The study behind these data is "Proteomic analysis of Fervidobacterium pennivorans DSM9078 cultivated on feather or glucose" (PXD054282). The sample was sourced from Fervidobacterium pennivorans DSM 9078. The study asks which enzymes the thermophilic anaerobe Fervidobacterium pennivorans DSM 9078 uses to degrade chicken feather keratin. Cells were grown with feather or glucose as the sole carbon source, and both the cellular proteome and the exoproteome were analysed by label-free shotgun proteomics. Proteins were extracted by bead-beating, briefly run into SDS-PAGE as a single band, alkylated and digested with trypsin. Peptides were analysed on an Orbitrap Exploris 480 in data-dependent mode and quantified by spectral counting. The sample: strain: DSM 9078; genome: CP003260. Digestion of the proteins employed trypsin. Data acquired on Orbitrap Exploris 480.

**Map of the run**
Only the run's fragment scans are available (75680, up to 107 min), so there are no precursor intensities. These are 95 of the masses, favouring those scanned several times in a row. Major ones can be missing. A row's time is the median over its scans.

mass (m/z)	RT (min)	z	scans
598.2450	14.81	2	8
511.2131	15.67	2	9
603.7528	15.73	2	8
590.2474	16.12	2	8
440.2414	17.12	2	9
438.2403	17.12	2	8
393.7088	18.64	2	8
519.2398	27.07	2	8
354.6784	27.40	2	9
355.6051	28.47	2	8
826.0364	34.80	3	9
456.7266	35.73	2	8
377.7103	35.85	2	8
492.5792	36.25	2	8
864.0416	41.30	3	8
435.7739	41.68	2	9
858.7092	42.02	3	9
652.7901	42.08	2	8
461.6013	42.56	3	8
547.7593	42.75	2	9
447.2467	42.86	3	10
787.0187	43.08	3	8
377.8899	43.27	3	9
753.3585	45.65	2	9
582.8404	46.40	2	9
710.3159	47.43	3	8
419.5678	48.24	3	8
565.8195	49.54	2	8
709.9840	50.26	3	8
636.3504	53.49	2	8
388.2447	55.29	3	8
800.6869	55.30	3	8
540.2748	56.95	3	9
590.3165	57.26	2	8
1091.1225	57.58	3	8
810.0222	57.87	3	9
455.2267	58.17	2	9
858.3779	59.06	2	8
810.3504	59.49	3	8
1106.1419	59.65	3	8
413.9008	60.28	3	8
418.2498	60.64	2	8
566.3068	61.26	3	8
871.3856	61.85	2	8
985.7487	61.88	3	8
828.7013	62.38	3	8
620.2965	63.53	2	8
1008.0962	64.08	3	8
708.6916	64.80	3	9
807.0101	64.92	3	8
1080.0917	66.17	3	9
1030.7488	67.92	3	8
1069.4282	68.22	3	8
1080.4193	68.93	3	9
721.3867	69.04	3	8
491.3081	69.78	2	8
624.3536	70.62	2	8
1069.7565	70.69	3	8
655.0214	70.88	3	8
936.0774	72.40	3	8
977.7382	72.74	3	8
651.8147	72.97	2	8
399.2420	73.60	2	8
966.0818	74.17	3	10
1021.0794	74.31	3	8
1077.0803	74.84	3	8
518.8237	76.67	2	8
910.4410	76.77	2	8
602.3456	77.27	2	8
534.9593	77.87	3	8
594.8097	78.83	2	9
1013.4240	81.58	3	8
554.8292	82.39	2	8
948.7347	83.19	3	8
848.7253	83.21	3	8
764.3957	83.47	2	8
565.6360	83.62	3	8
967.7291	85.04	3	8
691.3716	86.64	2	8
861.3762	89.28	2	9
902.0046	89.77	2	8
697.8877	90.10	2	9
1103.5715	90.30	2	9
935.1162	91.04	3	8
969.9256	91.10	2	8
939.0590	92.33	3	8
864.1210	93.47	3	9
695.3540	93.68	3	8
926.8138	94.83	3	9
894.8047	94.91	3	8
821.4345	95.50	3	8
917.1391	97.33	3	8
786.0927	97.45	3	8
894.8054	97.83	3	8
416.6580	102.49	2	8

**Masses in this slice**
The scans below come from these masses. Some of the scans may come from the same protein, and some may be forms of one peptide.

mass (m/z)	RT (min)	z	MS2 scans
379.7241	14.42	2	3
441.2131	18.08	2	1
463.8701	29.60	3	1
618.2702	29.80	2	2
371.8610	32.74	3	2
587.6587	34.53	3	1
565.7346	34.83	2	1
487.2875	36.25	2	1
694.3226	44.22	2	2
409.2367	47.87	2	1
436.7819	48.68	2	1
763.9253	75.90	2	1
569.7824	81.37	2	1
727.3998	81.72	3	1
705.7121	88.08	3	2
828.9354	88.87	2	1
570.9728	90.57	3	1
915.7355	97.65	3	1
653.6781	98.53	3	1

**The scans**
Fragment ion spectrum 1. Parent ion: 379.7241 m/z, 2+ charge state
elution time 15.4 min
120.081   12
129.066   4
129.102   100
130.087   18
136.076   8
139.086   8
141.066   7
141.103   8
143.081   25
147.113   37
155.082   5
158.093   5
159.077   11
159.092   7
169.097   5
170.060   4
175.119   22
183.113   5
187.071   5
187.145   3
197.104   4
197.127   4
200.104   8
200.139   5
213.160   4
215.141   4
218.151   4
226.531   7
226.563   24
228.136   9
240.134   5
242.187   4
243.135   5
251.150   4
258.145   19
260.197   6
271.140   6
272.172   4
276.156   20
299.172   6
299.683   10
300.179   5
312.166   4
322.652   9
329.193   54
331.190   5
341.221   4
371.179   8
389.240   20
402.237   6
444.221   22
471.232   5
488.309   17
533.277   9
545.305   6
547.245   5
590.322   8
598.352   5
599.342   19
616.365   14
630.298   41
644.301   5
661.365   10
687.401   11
Likeliest peptide: AAQVIEK
Conf.: near certain
Peak annotations:
120.081   12 unassigned
129.066   4 unassigned
129.102   100 y1-H2O
130.087   18 y1-NH3
136.076   8 unassigned
139.086   8 unassigned
141.066   7 unassigned
141.103   8 unassigned
143.081   25 b2
147.113   37 y1
155.082   5 unassigned
158.093   5 unassigned
159.077   11 unassigned
159.092   7 unassigned
169.097   5 unassigned
170.060   4 unassigned
175.119   22 unassigned
183.113   5 unassigned
187.071   5 unassigned
187.145   3 unassigned
197.104   4 unassigned
197.127   4 unassigned
200.104   8 unassigned
200.139   5 unassigned
213.160   4 unassigned
215.141   4 unassigned
218.151   4 unassigned
226.531   7 unassigned
226.563   24 unassigned
228.136   9 unassigned
240.134   5 unassigned
242.187   4 unassigned
243.135   5 unassigned
251.150   4 unassigned
258.145   19 y2-H2O
260.197   6 unassigned
271.140   6 b3
272.172   4 unassigned
276.156   20 y2
299.172   6 int AQV
299.683   10 y5-H2O^2
300.179   5 unassigned
312.166   4 unassigned
322.652   9 unassigned
329.193   54 unassigned
331.190   5 unassigned
341.221   4 int QVI
371.179   8 unassigned
389.240   20 y3
402.237   6 unassigned
444.221   22 unassigned
471.232   5 unassigned
488.309   17 y4
533.277   9 unassigned
545.305   6 unassigned
547.245   5 unassigned
590.322   8 unassigned
598.352   5 y5-H2O
599.342   19 y5-NH3
616.365   14 y5
630.298   41 unassigned
644.301   5 unassigned
661.365   10 unassigned
687.401   11 y6

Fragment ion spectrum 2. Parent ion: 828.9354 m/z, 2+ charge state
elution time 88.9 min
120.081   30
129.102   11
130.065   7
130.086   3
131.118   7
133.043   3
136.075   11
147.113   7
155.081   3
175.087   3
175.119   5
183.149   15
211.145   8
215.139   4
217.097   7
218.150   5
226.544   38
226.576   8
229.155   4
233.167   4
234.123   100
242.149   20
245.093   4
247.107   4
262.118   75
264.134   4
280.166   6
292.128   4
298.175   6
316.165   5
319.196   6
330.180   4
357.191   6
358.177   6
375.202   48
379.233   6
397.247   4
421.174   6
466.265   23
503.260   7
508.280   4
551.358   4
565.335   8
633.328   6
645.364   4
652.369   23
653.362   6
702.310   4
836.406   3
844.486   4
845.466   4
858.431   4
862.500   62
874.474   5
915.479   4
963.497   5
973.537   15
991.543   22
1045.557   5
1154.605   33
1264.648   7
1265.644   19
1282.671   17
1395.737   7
Likeliest peptide: NFIQYEPISVFTAK
Conf.: near certain
Peak annotations:
120.081   30 Imm-F
129.102   11 y1-H2O
130.065   7 unassigned
130.086   3 y1-NH3
131.118   7 unassigned
133.043   3 unassigned
136.075   11 Imm-Y
147.113   7 y1
155.081   3 unassigned
175.087   3 unassigned
175.119   5 unassigned
183.149   15 int PI-CO
211.145   8 int PI
215.139   4 unassigned
217.097   7 unassigned
218.150   5 y2
226.544   38 unassigned
226.576   8 unassigned
229.155   4 unassigned
233.167   4 unassigned
234.123   100 a2
242.149   20 int IQ
245.093   4 b2-NH3
247.107   4 unassigned
262.118   75 b2
264.134   4 int QY-CO
280.166   6 int PIS-H2O
292.128   4 int QY
298.175   6 int PIS
316.165   5 unassigned
319.196   6 y3
330.180   4 unassigned
357.191   6 b3-H2O
358.177   6 b3-NH3
375.202   48 b3
379.233   6 unassigned
397.247   4 int PISV
421.174   6 int QYE
466.265   23 y4
503.260   7 b4
508.280   4 unassigned
551.358   4 unassigned
565.335   8 y5
633.328   6 y11-NH3^2
645.364   4 int PISVFT
652.369   23 y6
653.362   6 unassigned
702.310   4 unassigned
836.406   3 unassigned
844.486   4 y8-H2O
845.466   4 y8-NH3
858.431   4 unassigned
862.500   62 y8
874.474   5 unassigned
915.479   4 unassigned
963.497   5 unassigned
973.537   15 y9-H2O
991.543   22 y9
1045.557   5 unassigned
1154.605   33 y10
1264.648   7 y11-H2O
1265.644   19 y11-NH3
1282.671   17 y11
1395.737   7 y12

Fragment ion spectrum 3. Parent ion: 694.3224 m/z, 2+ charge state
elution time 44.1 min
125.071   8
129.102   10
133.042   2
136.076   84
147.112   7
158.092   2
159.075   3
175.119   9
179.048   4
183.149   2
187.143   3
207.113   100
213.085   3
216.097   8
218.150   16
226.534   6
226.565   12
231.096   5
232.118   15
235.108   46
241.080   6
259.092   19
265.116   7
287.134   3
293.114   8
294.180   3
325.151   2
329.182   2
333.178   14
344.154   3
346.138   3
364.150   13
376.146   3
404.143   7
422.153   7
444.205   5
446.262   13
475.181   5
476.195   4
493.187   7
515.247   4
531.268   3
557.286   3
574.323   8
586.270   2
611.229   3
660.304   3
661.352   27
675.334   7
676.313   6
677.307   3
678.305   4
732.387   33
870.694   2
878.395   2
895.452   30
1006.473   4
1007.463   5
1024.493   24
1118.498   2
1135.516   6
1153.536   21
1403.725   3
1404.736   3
Likeliest peptide: AYEEYASQLDAK
Conf.: near certain
Peak annotations:
125.071   8 unassigned
129.102   10 y1-H2O
133.042   2 unassigned
136.076   84 Imm-Y
147.112   7 y1
158.092   2 unassigned
159.075   3 int AS
175.119   9 unassigned
179.048   4 unassigned
183.149   2 unassigned
187.143   3 unassigned
207.113   100 a2
213.085   3 unassigned
216.097   8 int SQ
218.150   16 y2
226.534   6 unassigned
226.565   12 unassigned
231.096   5 int EE-CO
232.118   15 unassigned
235.108   46 b2
241.080   6 int EE-H2O
259.092   19 int EE
265.116   7 int YE-CO
287.134   3 int ASQ
293.114   8 int YE
294.180   3 unassigned
325.151   2 unassigned
329.182   2 int SQL
333.178   14 y3
344.154   3 unassigned
346.138   3 b3-H2O
364.150   13 b3
376.146   3 unassigned
404.143   7 int YEE-H2O
422.153   7 int YEE
444.205   5 int SQLD
446.262   13 y4
475.181   5 b4-H2O
476.195   4 unassigned
493.187   7 b4
515.247   4 unassigned
531.268   3 unassigned
557.286   3 unassigned
574.323   8 y5
586.270   2 unassigned
611.229   3 unassigned
660.304   3 unassigned
661.352   27 y6
675.334   7 unassigned
676.313   6 unassigned
677.307   3 unassigned
678.305   4 unassigned
732.387   33 y7
870.694   2 unassigned
878.395   2 unassigned
895.452   30 y8
1006.473   4 unassigned
1007.463   5 y9-NH3
1024.493   24 y9
1118.498   2 unassigned
1135.516   6 y10-H2O
1153.536   21 y10
1403.725   3 unassigned
1404.736   3 unassigned

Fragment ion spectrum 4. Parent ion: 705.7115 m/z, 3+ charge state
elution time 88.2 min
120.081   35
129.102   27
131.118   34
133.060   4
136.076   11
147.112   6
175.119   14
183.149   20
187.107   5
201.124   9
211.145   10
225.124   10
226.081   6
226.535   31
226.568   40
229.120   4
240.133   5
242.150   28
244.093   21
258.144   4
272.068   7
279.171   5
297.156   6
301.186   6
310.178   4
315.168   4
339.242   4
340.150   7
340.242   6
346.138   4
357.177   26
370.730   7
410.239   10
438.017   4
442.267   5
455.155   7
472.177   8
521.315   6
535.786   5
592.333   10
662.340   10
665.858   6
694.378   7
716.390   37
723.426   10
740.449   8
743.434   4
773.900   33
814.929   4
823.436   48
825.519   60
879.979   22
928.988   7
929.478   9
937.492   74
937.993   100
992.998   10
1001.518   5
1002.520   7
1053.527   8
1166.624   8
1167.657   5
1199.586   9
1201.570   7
Likeliest peptide: LQDIVDTFLNSEPAQLRR
Conf.: near certain
Peak annotations:
120.081   35 Imm-F
129.102   27 unassigned
131.118   34 unassigned
133.060   4 unassigned
136.076   11 unassigned
147.112   6 unassigned
175.119   14 y1
183.149   20 unassigned
187.107   5 unassigned
201.124   9 int DI-CO
211.145   10 unassigned
225.124   10 b2-NH3
226.081   6 unassigned
226.535   31 unassigned
226.568   40 unassigned
229.120   4 int DI
240.133   5 unassigned
242.150   28 b2
244.093   21 int QD
258.144   4 unassigned
272.068   7 unassigned
279.171   5 unassigned
297.156   6 int PAQ
301.186   6 unassigned
310.178   4 unassigned
315.168   4 int LNS
339.242   4 unassigned
340.150   7 b3-NH3
340.242   6 unassigned
346.138   4 unassigned
357.177   26 b3
370.730   7 y6^2
410.239   10 int PAQL
438.017   4 unassigned
442.267   5 unassigned
455.155   7 unassigned
472.177   8 unassigned
521.315   6 unassigned
535.786   5 y9^2
592.333   10 y10^2
662.340   10 unassigned
665.858   6 y11^2
694.378   7 unassigned
716.390   37 y12^2
723.426   10 y6-NH3
740.449   8 y6
743.434   4 unassigned
773.900   33 y13^2
814.929   4 y14-NH3^2
823.436   48 y14^2
825.519   60 unassigned
879.979   22 y15^2
928.988   7 y16-NH3^2
929.478   9 unassigned
937.492   74 y16^2
937.993   100 y16^2 13C
992.998   10 y17-NH3^2
1001.518   5 y17^2
1002.520   7 unassigned
1053.527   8 unassigned
1166.624   8 y10-NH3
1167.657   5 unassigned
1199.586   9 unassigned
1201.570   7 unassigned

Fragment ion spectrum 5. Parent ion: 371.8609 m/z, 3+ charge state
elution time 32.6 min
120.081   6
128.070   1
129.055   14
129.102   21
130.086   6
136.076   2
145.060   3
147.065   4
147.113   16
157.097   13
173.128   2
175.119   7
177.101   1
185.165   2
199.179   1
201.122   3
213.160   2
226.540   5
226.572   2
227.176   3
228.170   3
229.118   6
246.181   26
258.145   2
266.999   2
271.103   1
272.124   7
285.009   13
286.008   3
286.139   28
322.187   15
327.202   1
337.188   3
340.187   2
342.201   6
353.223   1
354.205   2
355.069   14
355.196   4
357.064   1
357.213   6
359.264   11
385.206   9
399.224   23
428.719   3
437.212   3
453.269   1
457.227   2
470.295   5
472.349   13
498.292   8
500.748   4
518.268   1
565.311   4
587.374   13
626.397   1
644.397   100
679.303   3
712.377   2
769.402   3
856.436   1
Likeliest peptide: LSGSGFKDFR
Conf.: very likely
Peak annotations:
120.081   6 Imm-F
128.070   1 unassigned
129.055   14 unassigned
129.102   21 unassigned
130.086   6 unassigned
136.076   2 unassigned
145.060   3 unassigned
147.065   4 unassigned
147.113   16 unassigned
157.097   13 unassigned
173.128   2 a2
175.119   7 y1
177.101   1 unassigned
185.165   2 unassigned
199.179   1 unassigned
201.122   3 b2
213.160   2 unassigned
226.540   5 unassigned
226.572   2 unassigned
227.176   3 unassigned
228.170   3 unassigned
229.118   6 unassigned
246.181   26 unassigned
258.145   2 b3
266.999   2 unassigned
271.103   1 unassigned
272.124   7 unassigned
285.009   13 unassigned
286.008   3 unassigned
286.139   28 unassigned
322.187   15 y2
327.202   1 unassigned
337.188   3 unassigned
340.187   2 unassigned
342.201   6 unassigned
353.223   1 unassigned
354.205   2 unassigned
355.069   14 unassigned
355.196   4 unassigned
357.064   1 unassigned
357.213   6 unassigned
359.264   11 unassigned
385.206   9 y6^2
399.224   23 unassigned
428.719   3 y7^2
437.212   3 y3
453.269   1 unassigned
457.227   2 y8^2
470.295   5 unassigned
472.349   13 unassigned
498.292   8 unassigned
500.748   4 y9^2
518.268   1 unassigned
565.311   4 y4
587.374   13 unassigned
626.397   1 unassigned
644.397   100 unassigned
679.303   3 unassigned
712.377   2 y5
769.402   3 y6
856.436   1 y7
Probably mixed in: VGDIIVK [z=2] - y1 = 147.113 | b2 = 157.097 | y2 = 246.181 | b3 = 272.124 | y3 = 359.264 | y4 = 472.349 | b5 = 498.292 | y5 = 587.374 | y6 = 644.397

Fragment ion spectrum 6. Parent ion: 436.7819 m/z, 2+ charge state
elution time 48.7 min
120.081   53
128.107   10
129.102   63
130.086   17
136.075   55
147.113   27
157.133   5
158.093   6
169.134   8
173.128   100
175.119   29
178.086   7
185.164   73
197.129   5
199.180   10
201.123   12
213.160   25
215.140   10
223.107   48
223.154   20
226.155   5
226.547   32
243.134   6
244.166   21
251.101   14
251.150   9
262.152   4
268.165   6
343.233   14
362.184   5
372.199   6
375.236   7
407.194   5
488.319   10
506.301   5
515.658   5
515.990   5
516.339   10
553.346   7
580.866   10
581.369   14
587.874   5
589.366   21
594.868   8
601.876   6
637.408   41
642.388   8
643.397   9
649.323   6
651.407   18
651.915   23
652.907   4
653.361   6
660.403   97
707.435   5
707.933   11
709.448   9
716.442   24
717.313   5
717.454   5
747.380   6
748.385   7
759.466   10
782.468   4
Likeliest peptide: LVATLISR
Conf.: near certain
Peak annotations:
120.081   53 unassigned
128.107   10 unassigned
129.102   63 unassigned
130.086   17 unassigned
136.075   55 unassigned
147.113   27 unassigned
157.133   5 unassigned
158.093   6 y1-NH3
169.134   8 unassigned
173.128   100 unassigned
175.119   29 y1
178.086   7 unassigned
185.164   73 a2
197.129   5 unassigned
199.180   10 unassigned
201.123   12 unassigned
213.160   25 b2
215.140   10 unassigned
223.107   48 unassigned
223.154   20 unassigned
226.155   5 unassigned
226.547   32 unassigned
243.134   6 unassigned
244.166   21 unassigned
251.101   14 unassigned
251.150   9 unassigned
262.152   4 y2
268.165   6 unassigned
343.233   14 unassigned
362.184   5 unassigned
372.199   6 unassigned
375.236   7 y3
407.194   5 unassigned
488.319   10 y4
506.301   5 unassigned
515.658   5 unassigned
515.990   5 unassigned
516.339   10 unassigned
553.346   7 unassigned
580.866   10 unassigned
581.369   14 unassigned
587.874   5 unassigned
589.366   21 y5
594.868   8 unassigned
601.876   6 unassigned
637.408   41 unassigned
642.388   8 y6-H2O
643.397   9 unassigned
649.323   6 unassigned
651.407   18 unassigned
651.915   23 unassigned
652.907   4 unassigned
653.361   6 unassigned
660.403   97 y6
707.435   5 unassigned
707.933   11 unassigned
709.448   9 unassigned
716.442   24 unassigned
717.313   5 unassigned
717.454   5 unassigned
747.380   6 unassigned
748.385   7 unassigned
759.466   10 y7
782.468   4 unassigned

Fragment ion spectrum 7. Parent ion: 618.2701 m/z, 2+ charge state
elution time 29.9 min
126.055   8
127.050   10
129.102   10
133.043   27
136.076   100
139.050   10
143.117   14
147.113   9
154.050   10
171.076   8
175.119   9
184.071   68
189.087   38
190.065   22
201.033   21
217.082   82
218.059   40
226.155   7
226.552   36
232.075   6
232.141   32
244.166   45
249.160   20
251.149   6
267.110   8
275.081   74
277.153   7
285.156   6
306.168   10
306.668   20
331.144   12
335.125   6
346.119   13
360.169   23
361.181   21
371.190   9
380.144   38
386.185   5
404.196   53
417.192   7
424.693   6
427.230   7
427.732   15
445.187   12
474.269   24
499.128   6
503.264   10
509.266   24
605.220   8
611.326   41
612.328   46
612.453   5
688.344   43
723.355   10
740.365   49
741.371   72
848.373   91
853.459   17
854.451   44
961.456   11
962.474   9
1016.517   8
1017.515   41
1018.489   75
Likeliest peptide: GC[Carbamidomethyl]GLC[Carbamidomethyl]ANVC[Carbamidomethyl]PK
Conf.: near certain
Peak annotations:
126.055   8 unassigned
127.050   10 unassigned
129.102   10 y1-H2O
133.043   27 Imm-C(cam)
136.076   100 unassigned
139.050   10 unassigned
143.117   14 unassigned
147.113   9 y1
154.050   10 unassigned
171.076   8 unassigned
175.119   9 unassigned
184.071   68 unassigned
189.087   38 unassigned
190.065   22 a2
201.033   21 unassigned
217.082   82 unassigned
218.059   40 b2
226.155   7 y2-H2O
226.552   36 unassigned
232.075   6 unassigned
232.141   32 unassigned
244.166   45 y2
249.160   20 unassigned
251.149   6 unassigned
267.110   8 unassigned
275.081   74 b3
277.153   7 unassigned
285.156   6 int ANV
306.168   10 unassigned
306.668   20 unassigned
331.144   12 int C[Carbamidomethyl]GL
335.125   6 unassigned
346.119   13 int C[Carbamidomethyl]AN
360.169   23 unassigned
361.181   21 unassigned
371.190   9 unassigned
380.144   38 unassigned
386.185   5 y3-H2O
404.196   53 y3
417.192   7 unassigned
424.693   6 y7^2
427.230   7 unassigned
427.732   15 unassigned
445.187   12 int C[Carbamidomethyl]ANV
474.269   24 unassigned
499.128   6 unassigned
503.264   10 y4
509.266   24 unassigned
605.220   8 unassigned
611.326   41 unassigned
612.328   46 unassigned
612.453   5 unassigned
688.344   43 y6
723.355   10 unassigned
740.365   49 unassigned
741.371   72 unassigned
848.373   91 y7
853.459   17 unassigned
854.451   44 unassigned
961.456   11 y8
962.474   9 unassigned
1016.517   8 unassigned
1017.515   41 unassigned
1018.489   75 y9

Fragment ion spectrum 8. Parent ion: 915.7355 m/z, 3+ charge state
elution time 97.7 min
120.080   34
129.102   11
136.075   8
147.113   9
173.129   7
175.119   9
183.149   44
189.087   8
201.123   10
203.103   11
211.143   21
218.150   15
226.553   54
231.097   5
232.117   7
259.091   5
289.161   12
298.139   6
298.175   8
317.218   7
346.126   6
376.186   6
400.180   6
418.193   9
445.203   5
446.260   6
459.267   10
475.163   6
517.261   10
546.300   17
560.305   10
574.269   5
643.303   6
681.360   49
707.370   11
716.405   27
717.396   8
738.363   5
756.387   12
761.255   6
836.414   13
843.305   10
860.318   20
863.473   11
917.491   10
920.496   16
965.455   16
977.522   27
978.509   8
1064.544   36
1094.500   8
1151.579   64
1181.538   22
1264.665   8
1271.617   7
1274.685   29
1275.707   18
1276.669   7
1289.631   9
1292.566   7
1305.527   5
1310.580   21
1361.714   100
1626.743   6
Likeliest peptide: TEDEDGNVFLDSIESEEEFNEVAK
Conf.: near certain
Peak annotations:
120.080   34 Imm-F
129.102   11 y1-H2O
136.075   8 unassigned
147.113   9 y1
173.129   7 unassigned
175.119   9 unassigned
183.149   44 unassigned
189.087   8 unassigned
201.123   10 y2-NH3
203.103   11 a2
211.143   21 unassigned
218.150   15 y2
226.553   54 unassigned
231.097   5 b2
232.117   7 unassigned
259.091   5 unassigned
289.161   12 unassigned
298.139   6 unassigned
298.175   8 unassigned
317.218   7 y3
346.126   6 b3
376.186   6 int FLD
400.180   6 unassigned
418.193   9 unassigned
445.203   5 unassigned
446.260   6 y4
459.267   10 unassigned
475.163   6 b4
517.261   10 unassigned
546.300   17 unassigned
560.305   10 y5
574.269   5 unassigned
643.303   6 unassigned
681.360   49 unassigned
707.370   11 y6
716.405   27 unassigned
717.396   8 unassigned
738.363   5 unassigned
756.387   12 unassigned
761.255   6 b7
836.414   13 y7
843.305   10 b8-NH3
860.318   20 b8
863.473   11 unassigned
917.491   10 unassigned
920.496   16 unassigned
965.455   16 y8
977.522   27 unassigned
978.509   8 unassigned
1064.544   36 unassigned
1094.500   8 y9
1151.579   64 unassigned
1181.538   22 y10
1264.665   8 unassigned
1271.617   7 unassigned
1274.685   29 unassigned
1275.707   18 unassigned
1276.669   7 unassigned
1289.631   9 unassigned
1292.566   7 y11-H2O
1305.527   5 b12-NH3
1310.580   21 y11
1361.714   100 unassigned
1626.743   6 unassigned

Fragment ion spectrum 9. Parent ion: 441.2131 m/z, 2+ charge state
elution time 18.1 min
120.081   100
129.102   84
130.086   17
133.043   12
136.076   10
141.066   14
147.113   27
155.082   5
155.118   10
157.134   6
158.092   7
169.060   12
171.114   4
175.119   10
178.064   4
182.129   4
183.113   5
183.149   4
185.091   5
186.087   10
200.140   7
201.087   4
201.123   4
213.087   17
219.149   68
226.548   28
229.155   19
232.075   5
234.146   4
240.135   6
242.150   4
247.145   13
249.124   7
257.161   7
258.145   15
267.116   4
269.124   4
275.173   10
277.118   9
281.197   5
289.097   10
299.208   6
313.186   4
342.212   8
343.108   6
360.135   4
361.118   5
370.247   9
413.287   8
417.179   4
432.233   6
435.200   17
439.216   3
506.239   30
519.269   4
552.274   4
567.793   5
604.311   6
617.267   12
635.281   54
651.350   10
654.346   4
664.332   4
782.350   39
Likeliest peptide: VFEAC[Carbamidomethyl]QK
Conf.: near certain
Peak annotations:
120.081   100 Imm-F
129.102   84 y1-H2O
130.086   17 y1-NH3
133.043   12 Imm-C(cam)
136.076   10 unassigned
141.066   14 unassigned
147.113   27 y1
155.082   5 unassigned
155.118   10 unassigned
157.134   6 unassigned
158.092   7 unassigned
169.060   12 unassigned
171.114   4 unassigned
175.119   10 unassigned
178.064   4 unassigned
182.129   4 unassigned
183.113   5 unassigned
183.149   4 unassigned
185.091   5 unassigned
186.087   10 unassigned
200.140   7 unassigned
201.087   4 int EA
201.123   4 unassigned
213.087   17 unassigned
219.149   68 a2
226.548   28 unassigned
229.155   19 unassigned
232.075   5 int AC[Carbamidomethyl]
234.146   4 unassigned
240.135   6 unassigned
242.150   4 unassigned
247.145   13 b2
249.124   7 int FE-CO
257.161   7 y2-H2O
258.145   15 y2-NH3
267.116   4 unassigned
269.124   4 unassigned
275.173   10 y2
277.118   9 int FE
281.197   5 unassigned
289.097   10 int C[Carbamidomethyl]Q
299.208   6 unassigned
313.186   4 unassigned
342.212   8 unassigned
343.108   6 int EAC[Carbamidomethyl]-H2O
360.135   4 int AC[Carbamidomethyl]Q
361.118   5 int EAC[Carbamidomethyl]
370.247   9 unassigned
413.287   8 unassigned
417.179   4 unassigned
432.233   6 unassigned
435.200   17 y3
439.216   3 unassigned
506.239   30 y4
519.269   4 unassigned
552.274   4 unassigned
567.793   5 unassigned
604.311   6 unassigned
617.267   12 y5-H2O
635.281   54 y5
651.350   10 unassigned
654.346   4 unassigned
664.332   4 unassigned
782.350   39 y6

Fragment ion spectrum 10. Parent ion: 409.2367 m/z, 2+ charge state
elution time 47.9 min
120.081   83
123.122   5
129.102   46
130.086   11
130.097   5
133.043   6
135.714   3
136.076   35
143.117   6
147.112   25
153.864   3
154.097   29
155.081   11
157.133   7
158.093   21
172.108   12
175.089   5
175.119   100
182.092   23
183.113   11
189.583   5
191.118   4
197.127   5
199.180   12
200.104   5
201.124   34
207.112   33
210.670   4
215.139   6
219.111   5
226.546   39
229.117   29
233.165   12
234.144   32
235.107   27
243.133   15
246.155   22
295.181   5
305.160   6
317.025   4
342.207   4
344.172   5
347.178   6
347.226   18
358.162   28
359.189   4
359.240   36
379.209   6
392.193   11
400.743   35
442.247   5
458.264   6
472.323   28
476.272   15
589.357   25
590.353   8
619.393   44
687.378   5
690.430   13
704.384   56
Likeliest peptide: IDLELSK
Conf.: likely
Close rivals: LDIEISK (long shot)
Peak annotations, taking the likeliest candidate:
120.081   83 unassigned
123.122   5 unassigned
129.102   46 y1-H2O
130.086   11 y1-NH3
130.097   5 unassigned
133.043   6 unassigned
135.714   3 unassigned
136.076   35 unassigned
143.117   6 unassigned
147.112   25 y1
153.864   3 unassigned
154.097   29 unassigned
155.081   11 unassigned
157.133   7 unassigned
158.093   21 unassigned
172.108   12 unassigned
175.089   5 unassigned
175.119   100 unassigned
182.092   23 unassigned
183.113   11 unassigned
189.583   5 unassigned
191.118   4 unassigned
197.127   5 unassigned
199.180   12 unassigned
200.104   5 unassigned
201.124   34 a2
207.112   33 unassigned
210.670   4 unassigned
215.139   6 unassigned
219.111   5 unassigned
226.546   39 unassigned
229.117   29 b2
233.165   12 unassigned
234.144   32 y2
235.107   27 unassigned
243.133   15 unassigned
246.155   22 unassigned
295.181   5 y5^2
305.160   6 unassigned
317.025   4 unassigned
342.207   4 b3
344.172   5 unassigned
347.178   6 unassigned
347.226   18 y3
358.162   28 int DLE
359.189   4 unassigned
359.240   36 unassigned
379.209   6 unassigned
392.193   11 unassigned
400.743   35 unassigned
442.247   5 unassigned
458.264   6 y4-H2O
472.323   28 unassigned
476.272   15 y4
589.357   25 y5
590.353   8 unassigned
619.393   44 unassigned
687.378   5 unassigned
690.430   13 unassigned
704.384   56 y6
Probably mixed in: QAFLIAR [z=2] - y1 = 175.119 | b2 = 200.104 | y2 = 246.155 | y3 = 359.240 | y4 = 472.323 | y5 = 619.393 | y6 = 690.430

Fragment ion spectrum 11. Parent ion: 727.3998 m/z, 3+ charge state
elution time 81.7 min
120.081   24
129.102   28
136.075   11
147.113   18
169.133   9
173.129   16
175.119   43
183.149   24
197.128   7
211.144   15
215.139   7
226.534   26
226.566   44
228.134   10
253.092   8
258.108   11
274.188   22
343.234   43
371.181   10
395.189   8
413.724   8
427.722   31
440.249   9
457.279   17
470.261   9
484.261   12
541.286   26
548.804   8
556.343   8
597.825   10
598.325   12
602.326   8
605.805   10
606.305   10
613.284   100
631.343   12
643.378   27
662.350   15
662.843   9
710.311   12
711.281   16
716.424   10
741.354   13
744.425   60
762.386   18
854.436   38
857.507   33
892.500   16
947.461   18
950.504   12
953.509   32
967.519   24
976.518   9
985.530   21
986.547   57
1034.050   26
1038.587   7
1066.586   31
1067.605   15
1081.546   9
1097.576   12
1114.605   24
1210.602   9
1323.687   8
Likeliest peptide: LPADTRAELVQELTSVNPVK
Conf.: near certain
Peak annotations:
120.081   24 unassigned
129.102   28 y1-H2O
136.075   11 unassigned
147.113   18 y1
169.133   9 int PV-CO
173.129   16 unassigned
175.119   43 unassigned
183.149   24 a2
197.128   7 int PV
211.144   15 b2
215.139   7 int LT
226.534   26 unassigned
226.566   44 unassigned
228.134   10 int VQ
253.092   8 unassigned
258.108   11 int QE
274.188   22 unassigned
343.234   43 y3
371.181   10 unassigned
395.189   8 unassigned
413.724   8 unassigned
427.722   31 b8^2
440.249   9 y4-NH3
457.279   17 y4
470.261   9 int ELVQ
484.261   12 b9^2
541.286   26 unassigned
548.804   8 y10-H2O^2
556.343   8 y5
597.825   10 b11^2
598.325   12 b11^2 13C
602.326   8 unassigned
605.805   10 unassigned
606.305   10 unassigned
613.284   100 unassigned
631.343   12 unassigned
643.378   27 y6
662.350   15 b12^2
662.843   9 unassigned
710.311   12 unassigned
711.281   16 unassigned
716.424   10 unassigned
741.354   13 unassigned
744.425   60 y7
762.386   18 unassigned
854.436   38 b8
857.507   33 y8
892.500   16 y16^2
947.461   18 unassigned
950.504   12 b9-NH3
953.509   32 unassigned
967.519   24 b9
976.518   9 y18-H2O^2
985.530   21 y18^2
986.547   57 y9
1034.050   26 y19^2
1038.587   7 a10
1066.586   31 b10
1067.605   15 unassigned
1081.546   9 unassigned
1097.576   12 y10-NH3
1114.605   24 y10
1210.602   9 unassigned
1323.687   8 b12

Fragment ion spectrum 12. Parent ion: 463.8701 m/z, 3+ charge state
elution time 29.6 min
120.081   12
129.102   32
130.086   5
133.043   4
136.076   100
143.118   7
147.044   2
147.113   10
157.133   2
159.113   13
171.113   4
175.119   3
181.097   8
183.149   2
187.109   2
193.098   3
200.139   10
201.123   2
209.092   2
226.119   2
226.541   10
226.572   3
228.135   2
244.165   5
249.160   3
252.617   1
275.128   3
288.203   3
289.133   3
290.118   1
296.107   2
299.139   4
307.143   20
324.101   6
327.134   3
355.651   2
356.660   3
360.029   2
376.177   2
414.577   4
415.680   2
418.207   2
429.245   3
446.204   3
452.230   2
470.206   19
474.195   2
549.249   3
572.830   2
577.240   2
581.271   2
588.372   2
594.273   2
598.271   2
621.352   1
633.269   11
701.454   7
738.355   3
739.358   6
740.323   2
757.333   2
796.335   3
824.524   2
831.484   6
Likeliest peptide: MKGYNYYYC[Carbamidomethyl]K
Conf.: near certain
Peak annotations:
120.081   12 unassigned
129.102   32 y1-H2O
130.086   5 y1-NH3
133.043   4 Imm-C(cam)
136.076   100 Imm-Y
143.118   7 unassigned
147.044   2 unassigned
147.113   10 y1
157.133   2 unassigned
159.113   13 unassigned
171.113   4 unassigned
175.119   3 unassigned
181.097   8 unassigned
183.149   2 unassigned
187.109   2 unassigned
193.098   3 unassigned
200.139   10 unassigned
201.123   2 unassigned
209.092   2 unassigned
226.119   2 unassigned
226.541   10 unassigned
226.572   3 unassigned
228.135   2 unassigned
244.165   5 unassigned
249.160   3 unassigned
252.617   1 unassigned
275.128   3 unassigned
288.203   3 unassigned
289.133   3 y2-H2O
290.118   1 y2-NH3
296.107   2 int YC[Carbamidomethyl]-CO
299.139   4 int YY-CO
307.143   20 y2
324.101   6 int YC[Carbamidomethyl]
327.134   3 int YY
355.651   2 unassigned
356.660   3 unassigned
360.029   2 unassigned
376.177   2 unassigned
414.577   4 unassigned
415.680   2 unassigned
418.207   2 unassigned
429.245   3 unassigned
446.204   3 unassigned
452.230   2 unassigned
470.206   19 y3
474.195   2 unassigned
549.249   3 unassigned
572.830   2 unassigned
577.240   2 b5-NH3
581.271   2 unassigned
588.372   2 unassigned
594.273   2 b5
598.271   2 unassigned
621.352   1 unassigned
633.269   11 y4
701.454   7 unassigned
738.355   3 unassigned
739.358   6 unassigned
740.323   2 unassigned
757.333   2 b6
796.335   3 y5
824.524   2 unassigned
831.484   6 unassigned

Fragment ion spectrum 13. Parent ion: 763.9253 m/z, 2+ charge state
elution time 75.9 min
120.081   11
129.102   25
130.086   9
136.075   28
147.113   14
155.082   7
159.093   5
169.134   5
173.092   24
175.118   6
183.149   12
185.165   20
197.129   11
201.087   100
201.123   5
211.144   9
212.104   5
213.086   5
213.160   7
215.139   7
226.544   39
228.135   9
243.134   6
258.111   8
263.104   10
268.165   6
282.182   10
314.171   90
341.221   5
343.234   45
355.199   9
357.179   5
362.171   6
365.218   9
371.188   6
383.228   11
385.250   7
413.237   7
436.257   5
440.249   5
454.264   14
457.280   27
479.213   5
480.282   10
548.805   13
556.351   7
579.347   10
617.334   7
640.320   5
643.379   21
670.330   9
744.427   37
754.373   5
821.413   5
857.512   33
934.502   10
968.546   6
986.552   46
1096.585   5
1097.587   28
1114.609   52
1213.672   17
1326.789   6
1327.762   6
Against scan 11, this peptide measures about 653.34 Da lighter. The peaks in common include that scan's y3, y4, y5, y6, y7, y8, y9 and y10. Shifted by that mass: that scan's b9 to 314.171 (b3 here), b10 to 413.237 (b4 here), b12 to 670.330 (b6 here).
Likeliest peptide: AELVQELTSVNPVK
Conf.: near certain
Peak annotations:
120.081   11 unassigned
129.102   25 y1-H2O
130.086   9 y1-NH3
136.075   28 unassigned
147.113   14 y1
155.082   7 unassigned
159.093   5 unassigned
169.134   5 int PV-CO
173.092   24 a2
175.118   6 unassigned
183.149   12 unassigned
185.165   20 int LV-CO
197.129   11 int PV
201.087   100 b2
201.123   5 unassigned
211.144   9 unassigned
212.104   5 int NP
213.086   5 unassigned
213.160   7 int LV
215.139   7 int LT
226.544   39 unassigned
228.135   9 int VQ
243.134   6 int EL
258.111   8 int QE
263.104   10 unassigned
268.165   6 unassigned
282.182   10 unassigned
314.171   90 b3
341.221   5 int LVQ
343.234   45 y3
355.199   9 unassigned
357.179   5 int VQE
362.171   6 unassigned
365.218   9 unassigned
371.188   6 unassigned
383.228   11 unassigned
385.250   7 unassigned
413.237   7 b4
436.257   5 unassigned
440.249   5 y4-NH3
454.264   14 unassigned
457.280   27 y4
479.213   5 unassigned
480.282   10 unassigned
548.805   13 y10-H2O^2
556.351   7 y5
579.347   10 unassigned
617.334   7 unassigned
640.320   5 unassigned
643.379   21 y6
670.330   9 b6
744.427   37 y7
754.373   5 unassigned
821.413   5 unassigned
857.512   33 y8
934.502   10 unassigned
968.546   6 y9-H2O
986.552   46 y9
1096.585   5 y10-H2O
1097.587   28 y10-NH3
1114.609   52 y10
1213.672   17 y11
1326.789   6 unassigned
1327.762   6 unassigned

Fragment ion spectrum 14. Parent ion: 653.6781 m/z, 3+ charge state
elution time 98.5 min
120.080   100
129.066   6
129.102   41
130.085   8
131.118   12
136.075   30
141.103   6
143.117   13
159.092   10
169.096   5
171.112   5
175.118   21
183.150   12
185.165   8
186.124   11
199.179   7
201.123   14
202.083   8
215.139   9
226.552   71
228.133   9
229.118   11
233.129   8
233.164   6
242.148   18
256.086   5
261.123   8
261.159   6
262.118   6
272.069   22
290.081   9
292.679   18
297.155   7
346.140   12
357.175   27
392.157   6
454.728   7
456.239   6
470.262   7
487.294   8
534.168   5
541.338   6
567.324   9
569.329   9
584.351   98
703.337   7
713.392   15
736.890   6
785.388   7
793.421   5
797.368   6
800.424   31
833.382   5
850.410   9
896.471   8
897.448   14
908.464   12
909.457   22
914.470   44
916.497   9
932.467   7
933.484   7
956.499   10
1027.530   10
Relative to scan 4, this peptide measures about 156.10 Da lighter. Recurring here: that scan's b2, b3 and y1. Moved by the same mass, divided by the ion's charge: scan 4's y6 to 584.351 (y5 here), y6^2 to 292.679 (y5^2 here).
Likeliest peptide: LQDIVDTFLNSEPAQLR
Conf.: near certain
Peak annotations:
120.080   100 Imm-F
129.066   6 unassigned
129.102   41 unassigned
130.085   8 unassigned
131.118   12 unassigned
136.075   30 unassigned
141.103   6 int PA-CO
143.117   13 unassigned
159.092   10 unassigned
169.096   5 int PA
171.112   5 unassigned
175.118   21 y1
183.150   12 unassigned
185.165   8 unassigned
186.124   11 unassigned
199.179   7 unassigned
201.123   14 int DI-CO
202.083   8 int NS
215.139   9 unassigned
226.552   71 unassigned
228.133   9 int LN
229.118   11 int DI
233.129   8 unassigned
233.164   6 int FL-CO
242.148   18 b2
256.086   5 unassigned
261.123   8 unassigned
261.159   6 int FL
262.118   6 unassigned
272.069   22 unassigned
290.081   9 unassigned
292.679   18 y5^2
297.155   7 int PAQ
346.140   12 unassigned
357.175   27 b3
392.157   6 unassigned
454.728   7 unassigned
456.239   6 unassigned
470.262   7 b4
487.294   8 y4
534.168   5 unassigned
541.338   6 unassigned
567.324   9 y5-NH3
569.329   9 b5
584.351   98 y5
703.337   7 unassigned
713.392   15 y6
736.890   6 unassigned
785.388   7 b7
793.421   5 y14-NH3^2
797.368   6 unassigned
800.424   31 y7
833.382   5 unassigned
850.410   9 unassigned
896.471   8 y8-H2O
897.448   14 y8-NH3
908.464   12 unassigned
909.457   22 unassigned
914.470   44 y8
916.497   9 unassigned
932.467   7 b8
933.484   7 unassigned
956.499   10 unassigned
1027.530   10 b9-H2O

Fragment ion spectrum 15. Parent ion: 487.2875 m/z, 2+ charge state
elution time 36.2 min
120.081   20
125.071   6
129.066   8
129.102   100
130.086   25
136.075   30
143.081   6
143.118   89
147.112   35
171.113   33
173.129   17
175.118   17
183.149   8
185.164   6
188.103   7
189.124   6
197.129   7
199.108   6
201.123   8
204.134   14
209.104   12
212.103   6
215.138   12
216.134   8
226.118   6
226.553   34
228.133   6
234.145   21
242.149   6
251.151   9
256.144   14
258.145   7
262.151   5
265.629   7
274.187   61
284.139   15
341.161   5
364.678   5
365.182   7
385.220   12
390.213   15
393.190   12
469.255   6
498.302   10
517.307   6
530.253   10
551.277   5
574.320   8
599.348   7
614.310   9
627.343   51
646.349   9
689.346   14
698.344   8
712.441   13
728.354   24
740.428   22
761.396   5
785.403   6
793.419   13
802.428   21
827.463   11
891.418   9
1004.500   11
Likeliest peptide: RIDLELSK
Conf.: very likely
Peak annotations:
120.081   20 unassigned
125.071   6 unassigned
129.066   8 unassigned
129.102   100 y1-H2O
130.086   25 y1-NH3
136.075   30 unassigned
143.081   6 unassigned
143.118   89 unassigned
147.112   35 y1
171.113   33 unassigned
173.129   17 unassigned
175.118   17 unassigned
183.149   8 unassigned
185.164   6 unassigned
188.103   7 unassigned
189.124   6 unassigned
197.129   7 unassigned
199.108   6 unassigned
201.123   8 unassigned
204.134   14 unassigned
209.104   12 unassigned
212.103   6 unassigned
215.138   12 unassigned
216.134   8 y2-H2O
226.118   6 unassigned
226.553   34 unassigned
228.133   6 unassigned
234.145   21 y2
242.149   6 unassigned
251.151   9 unassigned
256.144   14 unassigned
258.145   7 unassigned
262.151   5 unassigned
265.629   7 unassigned
274.187   61 unassigned
284.139   15 unassigned
341.161   5 unassigned
364.678   5 unassigned
365.182   7 unassigned
385.220   12 b3
390.213   15 unassigned
393.190   12 unassigned
469.255   6 unassigned
498.302   10 b4
517.307   6 unassigned
530.253   10 unassigned
551.277   5 unassigned
574.320   8 unassigned
599.348   7 a5
614.310   9 unassigned
627.343   51 b5
646.349   9 unassigned
689.346   14 unassigned
698.344   8 unassigned
712.441   13 unassigned
728.354   24 unassigned
740.428   22 b6
761.396   5 unassigned
785.403   6 unassigned
793.419   13 unassigned
802.428   21 unassigned
827.463   11 b7
891.418   9 unassigned
1004.500   11 unassigned

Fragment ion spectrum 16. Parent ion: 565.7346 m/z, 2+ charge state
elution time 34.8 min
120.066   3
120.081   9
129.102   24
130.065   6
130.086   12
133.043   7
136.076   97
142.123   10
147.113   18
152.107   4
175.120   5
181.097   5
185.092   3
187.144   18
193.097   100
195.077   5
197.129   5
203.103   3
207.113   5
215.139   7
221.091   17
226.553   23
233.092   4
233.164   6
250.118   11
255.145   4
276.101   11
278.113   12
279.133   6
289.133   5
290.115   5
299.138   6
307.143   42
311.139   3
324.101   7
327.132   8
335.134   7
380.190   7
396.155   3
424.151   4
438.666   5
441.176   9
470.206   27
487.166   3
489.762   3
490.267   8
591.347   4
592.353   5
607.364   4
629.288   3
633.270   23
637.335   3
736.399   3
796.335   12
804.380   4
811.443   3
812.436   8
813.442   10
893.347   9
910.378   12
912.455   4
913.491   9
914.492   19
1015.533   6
Compared with scan 12, the neutral mass is about 259.13 Da lighter. Recurring here: scan 12's y1, y2, y3, y4 and y5. Moved by the same mass: scan 12's b5 to 335.134 (b3 here).
Likeliest peptide: GYNYYYC[Carbamidomethyl]K
Conf.: near certain
Peak annotations:
120.066   3 unassigned
120.081   9 unassigned
129.102   24 y1-H2O
130.065   6 unassigned
130.086   12 y1-NH3
133.043   7 Imm-C(cam)
136.076   97 Imm-Y
142.123   10 unassigned
147.113   18 y1
152.107   4 unassigned
175.120   5 unassigned
181.097   5 unassigned
185.092   3 unassigned
187.144   18 unassigned
193.097   100 a2
195.077   5 unassigned
197.129   5 unassigned
203.103   3 unassigned
207.113   5 unassigned
215.139   7 unassigned
221.091   17 b2
226.553   23 unassigned
233.092   4 unassigned
233.164   6 unassigned
250.118   11 int YN-CO
255.145   4 unassigned
276.101   11 unassigned
278.113   12 int YN
279.133   6 unassigned
289.133   5 y2-H2O
290.115   5 y2-NH3
299.138   6 int YY-CO
307.143   42 y2
311.139   3 unassigned
324.101   7 int YC[Carbamidomethyl]
327.132   8 int YY
335.134   7 b3
380.190   7 unassigned
396.155   3 unassigned
424.151   4 unassigned
438.666   5 unassigned
441.176   9 int YNY
470.206   27 y3
487.166   3 int YYC[Carbamidomethyl]
489.762   3 unassigned
490.267   8 unassigned
591.347   4 unassigned
592.353   5 unassigned
607.364   4 unassigned
629.288   3 unassigned
633.270   23 y4
637.335   3 unassigned
736.399   3 unassigned
796.335   12 y5
804.380   4 unassigned
811.443   3 unassigned
812.436   8 unassigned
813.442   10 unassigned
893.347   9 y6-NH3
910.378   12 y6
912.455   4 unassigned
913.491   9 unassigned
914.492   19 unassigned
1015.533   6 unassigned

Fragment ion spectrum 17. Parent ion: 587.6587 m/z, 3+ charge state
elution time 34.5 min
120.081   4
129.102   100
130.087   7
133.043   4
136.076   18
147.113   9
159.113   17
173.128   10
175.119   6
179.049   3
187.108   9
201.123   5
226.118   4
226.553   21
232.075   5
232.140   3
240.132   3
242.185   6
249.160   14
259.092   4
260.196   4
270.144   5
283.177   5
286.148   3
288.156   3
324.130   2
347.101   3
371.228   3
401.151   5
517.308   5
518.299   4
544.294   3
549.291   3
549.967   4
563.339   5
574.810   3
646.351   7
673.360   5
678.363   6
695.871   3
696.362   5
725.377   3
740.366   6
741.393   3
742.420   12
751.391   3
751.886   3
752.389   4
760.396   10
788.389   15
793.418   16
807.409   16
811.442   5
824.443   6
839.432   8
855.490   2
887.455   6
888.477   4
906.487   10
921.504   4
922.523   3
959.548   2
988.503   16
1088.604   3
Likeliest peptide: LKEELNKVEDTTTLK
Conf.: near certain
Peak annotations:
120.081   4 unassigned
129.102   100 y1-H2O
130.087   7 y1-NH3
133.043   4 unassigned
136.076   18 unassigned
147.113   9 y1
159.113   17 unassigned
173.128   10 unassigned
175.119   6 unassigned
179.049   3 unassigned
187.108   9 unassigned
201.123   5 unassigned
226.118   4 unassigned
226.553   21 unassigned
232.075   5 unassigned
232.140   3 unassigned
240.132   3 unassigned
242.185   6 b2
249.160   14 unassigned
259.092   4 unassigned
260.196   4 y2
270.144   5 unassigned
283.177   5 unassigned
286.148   3 unassigned
288.156   3 unassigned
324.130   2 unassigned
347.101   3 unassigned
371.228   3 b3
401.151   5 unassigned
517.308   5 unassigned
518.299   4 unassigned
544.294   3 unassigned
549.291   3 unassigned
549.967   4 y14^3
563.339   5 y5
574.810   3 y10^2
646.351   7 unassigned
673.360   5 unassigned
678.363   6 y6
695.871   3 y12^2
696.362   5 unassigned
725.377   3 unassigned
740.366   6 unassigned
741.393   3 unassigned
742.420   12 unassigned
751.391   3 b13^2
751.886   3 y13-NH3^2
752.389   4 y13-NH3^2 13C
760.396   10 y13^2
788.389   15 unassigned
793.418   16 unassigned
807.409   16 y7
811.442   5 unassigned
824.443   6 y14^2
839.432   8 unassigned
855.490   2 b7
887.455   6 unassigned
888.477   4 unassigned
906.487   10 unassigned
921.504   4 unassigned
922.523   3 unassigned
959.548   2 unassigned
988.503   16 unassigned
1088.604   3 unassigned

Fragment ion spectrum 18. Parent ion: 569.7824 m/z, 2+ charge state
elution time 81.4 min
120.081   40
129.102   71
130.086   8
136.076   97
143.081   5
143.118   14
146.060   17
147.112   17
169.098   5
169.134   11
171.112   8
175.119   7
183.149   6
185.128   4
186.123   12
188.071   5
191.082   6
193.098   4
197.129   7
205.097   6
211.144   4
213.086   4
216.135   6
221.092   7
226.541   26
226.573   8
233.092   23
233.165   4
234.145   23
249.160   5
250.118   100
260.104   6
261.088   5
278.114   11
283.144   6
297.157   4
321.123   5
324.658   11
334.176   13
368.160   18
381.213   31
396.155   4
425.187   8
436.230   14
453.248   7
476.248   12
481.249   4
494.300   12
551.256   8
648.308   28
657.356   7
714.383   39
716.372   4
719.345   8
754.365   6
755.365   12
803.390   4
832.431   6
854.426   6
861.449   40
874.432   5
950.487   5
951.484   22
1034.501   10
Likeliest peptide: NYFGYLFSK
Conf.: near certain
Peak annotations:
120.081   40 Imm-F
129.102   71 y1-H2O
130.086   8 y1-NH3
136.076   97 Imm-Y
143.081   5 unassigned
143.118   14 unassigned
146.060   17 unassigned
147.112   17 y1
169.098   5 unassigned
169.134   11 unassigned
171.112   8 unassigned
175.119   7 unassigned
183.149   6 unassigned
185.128   4 unassigned
186.123   12 unassigned
188.071   5 unassigned
191.082   6 unassigned
193.098   4 int GY-CO
197.129   7 unassigned
205.097   6 int FG
211.144   4 unassigned
213.086   4 unassigned
216.135   6 y2-H2O
221.092   7 int GY
226.541   26 unassigned
226.573   8 unassigned
233.092   23 unassigned
233.165   4 unassigned
234.145   23 y2
249.160   5 unassigned
250.118   100 a2
260.104   6 b2-H2O
261.088   5 b2-NH3
278.114   11 b2
283.144   6 unassigned
297.157   4 unassigned
321.123   5 unassigned
324.658   11 unassigned
334.176   13 int GYL
368.160   18 int YFG
381.213   31 y3
396.155   4 unassigned
425.187   8 b3
436.230   14 unassigned
453.248   7 unassigned
476.248   12 unassigned
481.249   4 unassigned
494.300   12 y4
551.256   8 unassigned
648.308   28 unassigned
657.356   7 y5
714.383   39 y6
716.372   4 unassigned
719.345   8 unassigned
754.365   6 unassigned
755.365   12 unassigned
803.390   4 unassigned
832.431   6 unassigned
854.426   6 unassigned
861.449   40 y7
874.432   5 unassigned
950.487   5 unassigned
951.484   22 unassigned
1034.501   10 unassigned

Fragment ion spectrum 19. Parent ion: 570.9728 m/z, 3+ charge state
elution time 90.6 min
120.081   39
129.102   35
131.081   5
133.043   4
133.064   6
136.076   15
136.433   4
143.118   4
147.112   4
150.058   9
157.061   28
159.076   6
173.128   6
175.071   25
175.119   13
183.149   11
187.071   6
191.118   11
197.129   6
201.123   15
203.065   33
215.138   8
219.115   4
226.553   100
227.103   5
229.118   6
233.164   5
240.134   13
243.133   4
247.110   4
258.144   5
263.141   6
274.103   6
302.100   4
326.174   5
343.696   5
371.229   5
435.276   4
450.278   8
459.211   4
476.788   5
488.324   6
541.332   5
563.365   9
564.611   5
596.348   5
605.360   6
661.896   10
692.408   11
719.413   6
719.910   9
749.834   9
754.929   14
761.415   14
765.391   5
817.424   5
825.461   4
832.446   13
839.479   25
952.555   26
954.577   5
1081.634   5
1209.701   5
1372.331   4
Likeliest peptide: SDADIEKLFEIFRK
Conf.: near certain
Peak annotations:
120.081   39 Imm-F
129.102   35 y1-H2O
131.081   5 unassigned
133.043   4 unassigned
133.064   6 unassigned
136.076   15 unassigned
136.433   4 unassigned
143.118   4 unassigned
147.112   4 y1
150.058   9 unassigned
157.061   28 unassigned
159.076   6 unassigned
173.128   6 unassigned
175.071   25 a2
175.119   13 unassigned
183.149   11 unassigned
187.071   6 unassigned
191.118   11 unassigned
197.129   6 unassigned
201.123   15 unassigned
203.065   33 b2
215.138   8 unassigned
219.115   4 unassigned
226.553   100 unassigned
227.103   5 unassigned
229.118   6 unassigned
233.164   5 unassigned
240.134   13 unassigned
243.133   4 unassigned
247.110   4 unassigned
258.144   5 unassigned
263.141   6 unassigned
274.103   6 b3
302.100   4 int DAD
326.174   5 unassigned
343.696   5 unassigned
371.229   5 int IEK
435.276   4 unassigned
450.278   8 y3
459.211   4 unassigned
476.788   5 y7^2
488.324   6 unassigned
541.332   5 unassigned
563.365   9 y4
564.611   5 unassigned
596.348   5 y9-H2O^2
605.360   6 y9^2
661.896   10 y10^2
692.408   11 y5
719.413   6 y11^2
719.910   9 y11^2 13C
749.834   9 unassigned
754.929   14 y12^2
761.415   14 unassigned
765.391   5 unassigned
817.424   5 unassigned
825.461   4 unassigned
832.446   13 unassigned
839.479   25 y6
952.555   26 y7
954.577   5 unassigned
1081.634   5 unassigned
1209.701   5 y9
1372.331   4 unassigned

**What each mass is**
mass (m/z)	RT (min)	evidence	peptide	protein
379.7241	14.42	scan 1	AAQVIEK	Magnesium transporter MgtE intracellular domain-containing protein (H9U9J9)
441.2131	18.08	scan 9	VFEAC[Carbamidomethyl]QK	Cation diffusion facilitator family transporter (H9UA48)
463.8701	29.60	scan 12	MKGYNYYYC[Carbamidomethyl]K	2-oxoacid:acceptor oxidoreductase, delta subunit, pyruvate/2-ketoisovalerate family (H9UCP7)
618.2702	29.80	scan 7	GC[Carbamidomethyl]GLC[Carbamidomethyl]ANVC[Carbamidomethyl]PK	2-oxoacid:acceptor oxidoreductase, delta subunit, pyruvate/2-ketoisovalerate family (H9UCP7)
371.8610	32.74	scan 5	LSGSGFKDFR	Uncharacterized protein (H9UBK1)
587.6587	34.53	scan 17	LKEELNKVEDTTTLK	Magnesium transporter MgtE intracellular domain-containing protein (H9U9J9)
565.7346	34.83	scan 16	GYNYYYC[Carbamidomethyl]K	2-oxoacid:acceptor oxidoreductase, delta subunit, pyruvate/2-ketoisovalerate family (H9UCP7)
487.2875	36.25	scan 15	RIDLELSK	Uncharacterized protein (H9UBK1)
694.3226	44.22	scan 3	AYEEYASQLDAK	Magnesium transporter MgtE intracellular domain-containing protein (H9U9J9)
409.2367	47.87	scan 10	IDLELSK (I or L uncertain)	Uncharacterized protein (H9UBK1)
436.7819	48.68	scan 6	LVATLISR	Cation diffusion facilitator family transporter (H9UA48)
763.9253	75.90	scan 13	AELVQELTSVNPVK	Magnesium transporter MgtE intracellular domain-containing protein (H9U9J9)
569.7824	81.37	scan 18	NYFGYLFSK	Magnesium transporter MgtE intracellular domain-containing protein (H9U9J9)
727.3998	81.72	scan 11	LPADTRAELVQELTSVNPVK	Magnesium transporter MgtE intracellular domain-containing protein (H9U9J9)
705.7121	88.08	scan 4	LQDIVDTFLNSEPAQLRR	Magnesium transporter MgtE intracellular domain-containing protein (H9U9J9)
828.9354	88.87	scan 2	NFIQYEPISVFTAK	Magnesium transporter MgtE intracellular domain-containing protein (H9U9J9)
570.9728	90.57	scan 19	SDADIEKLFEIFRK	pfp
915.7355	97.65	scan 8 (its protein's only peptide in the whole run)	TEDEDGNVFLDSIESEEEFNEVAK	DUF1292 domain-containing protein (H9UDI1) (rests on one peptide)
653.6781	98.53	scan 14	LQDIVDTFLNSEPAQLR	Magnesium transporter MgtE intracellular domain-containing protein (H9U9J9)

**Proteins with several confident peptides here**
- Scans 1, 2, 3, 4, 11, 13, 14, 17 and 18: 9 peptides of Magnesium transporter MgtE intracellular domain-containing protein (Ferpe_0030, H9U9J9). These scans cover residues 49-57, 63-76, 82-93, 130-144, 146-163 and 182-208 of its 313 residues.
- Scans 5, 10 and 15: 3 peptides of Uncharacterized protein (Ferpe_0777, H9UBK1). These scans cover residues 96-103 and 224-233 of its 251 residues.
- Scans 6 and 9: 2 peptides of Cation diffusion facilitator family transporter (Ferpe_0242, H9UA48). These scans cover residues 58-65 and 222-228 of its 313 residues.
- Scans 7, 12 and 16: 3 peptides of 2-oxoacid:acceptor oxidoreductase, delta subunit, pyruvate/2-ketoisovalerate family (Ferpe_1202, H9UCP7). These scans cover residues 68-88 of its 116 residues.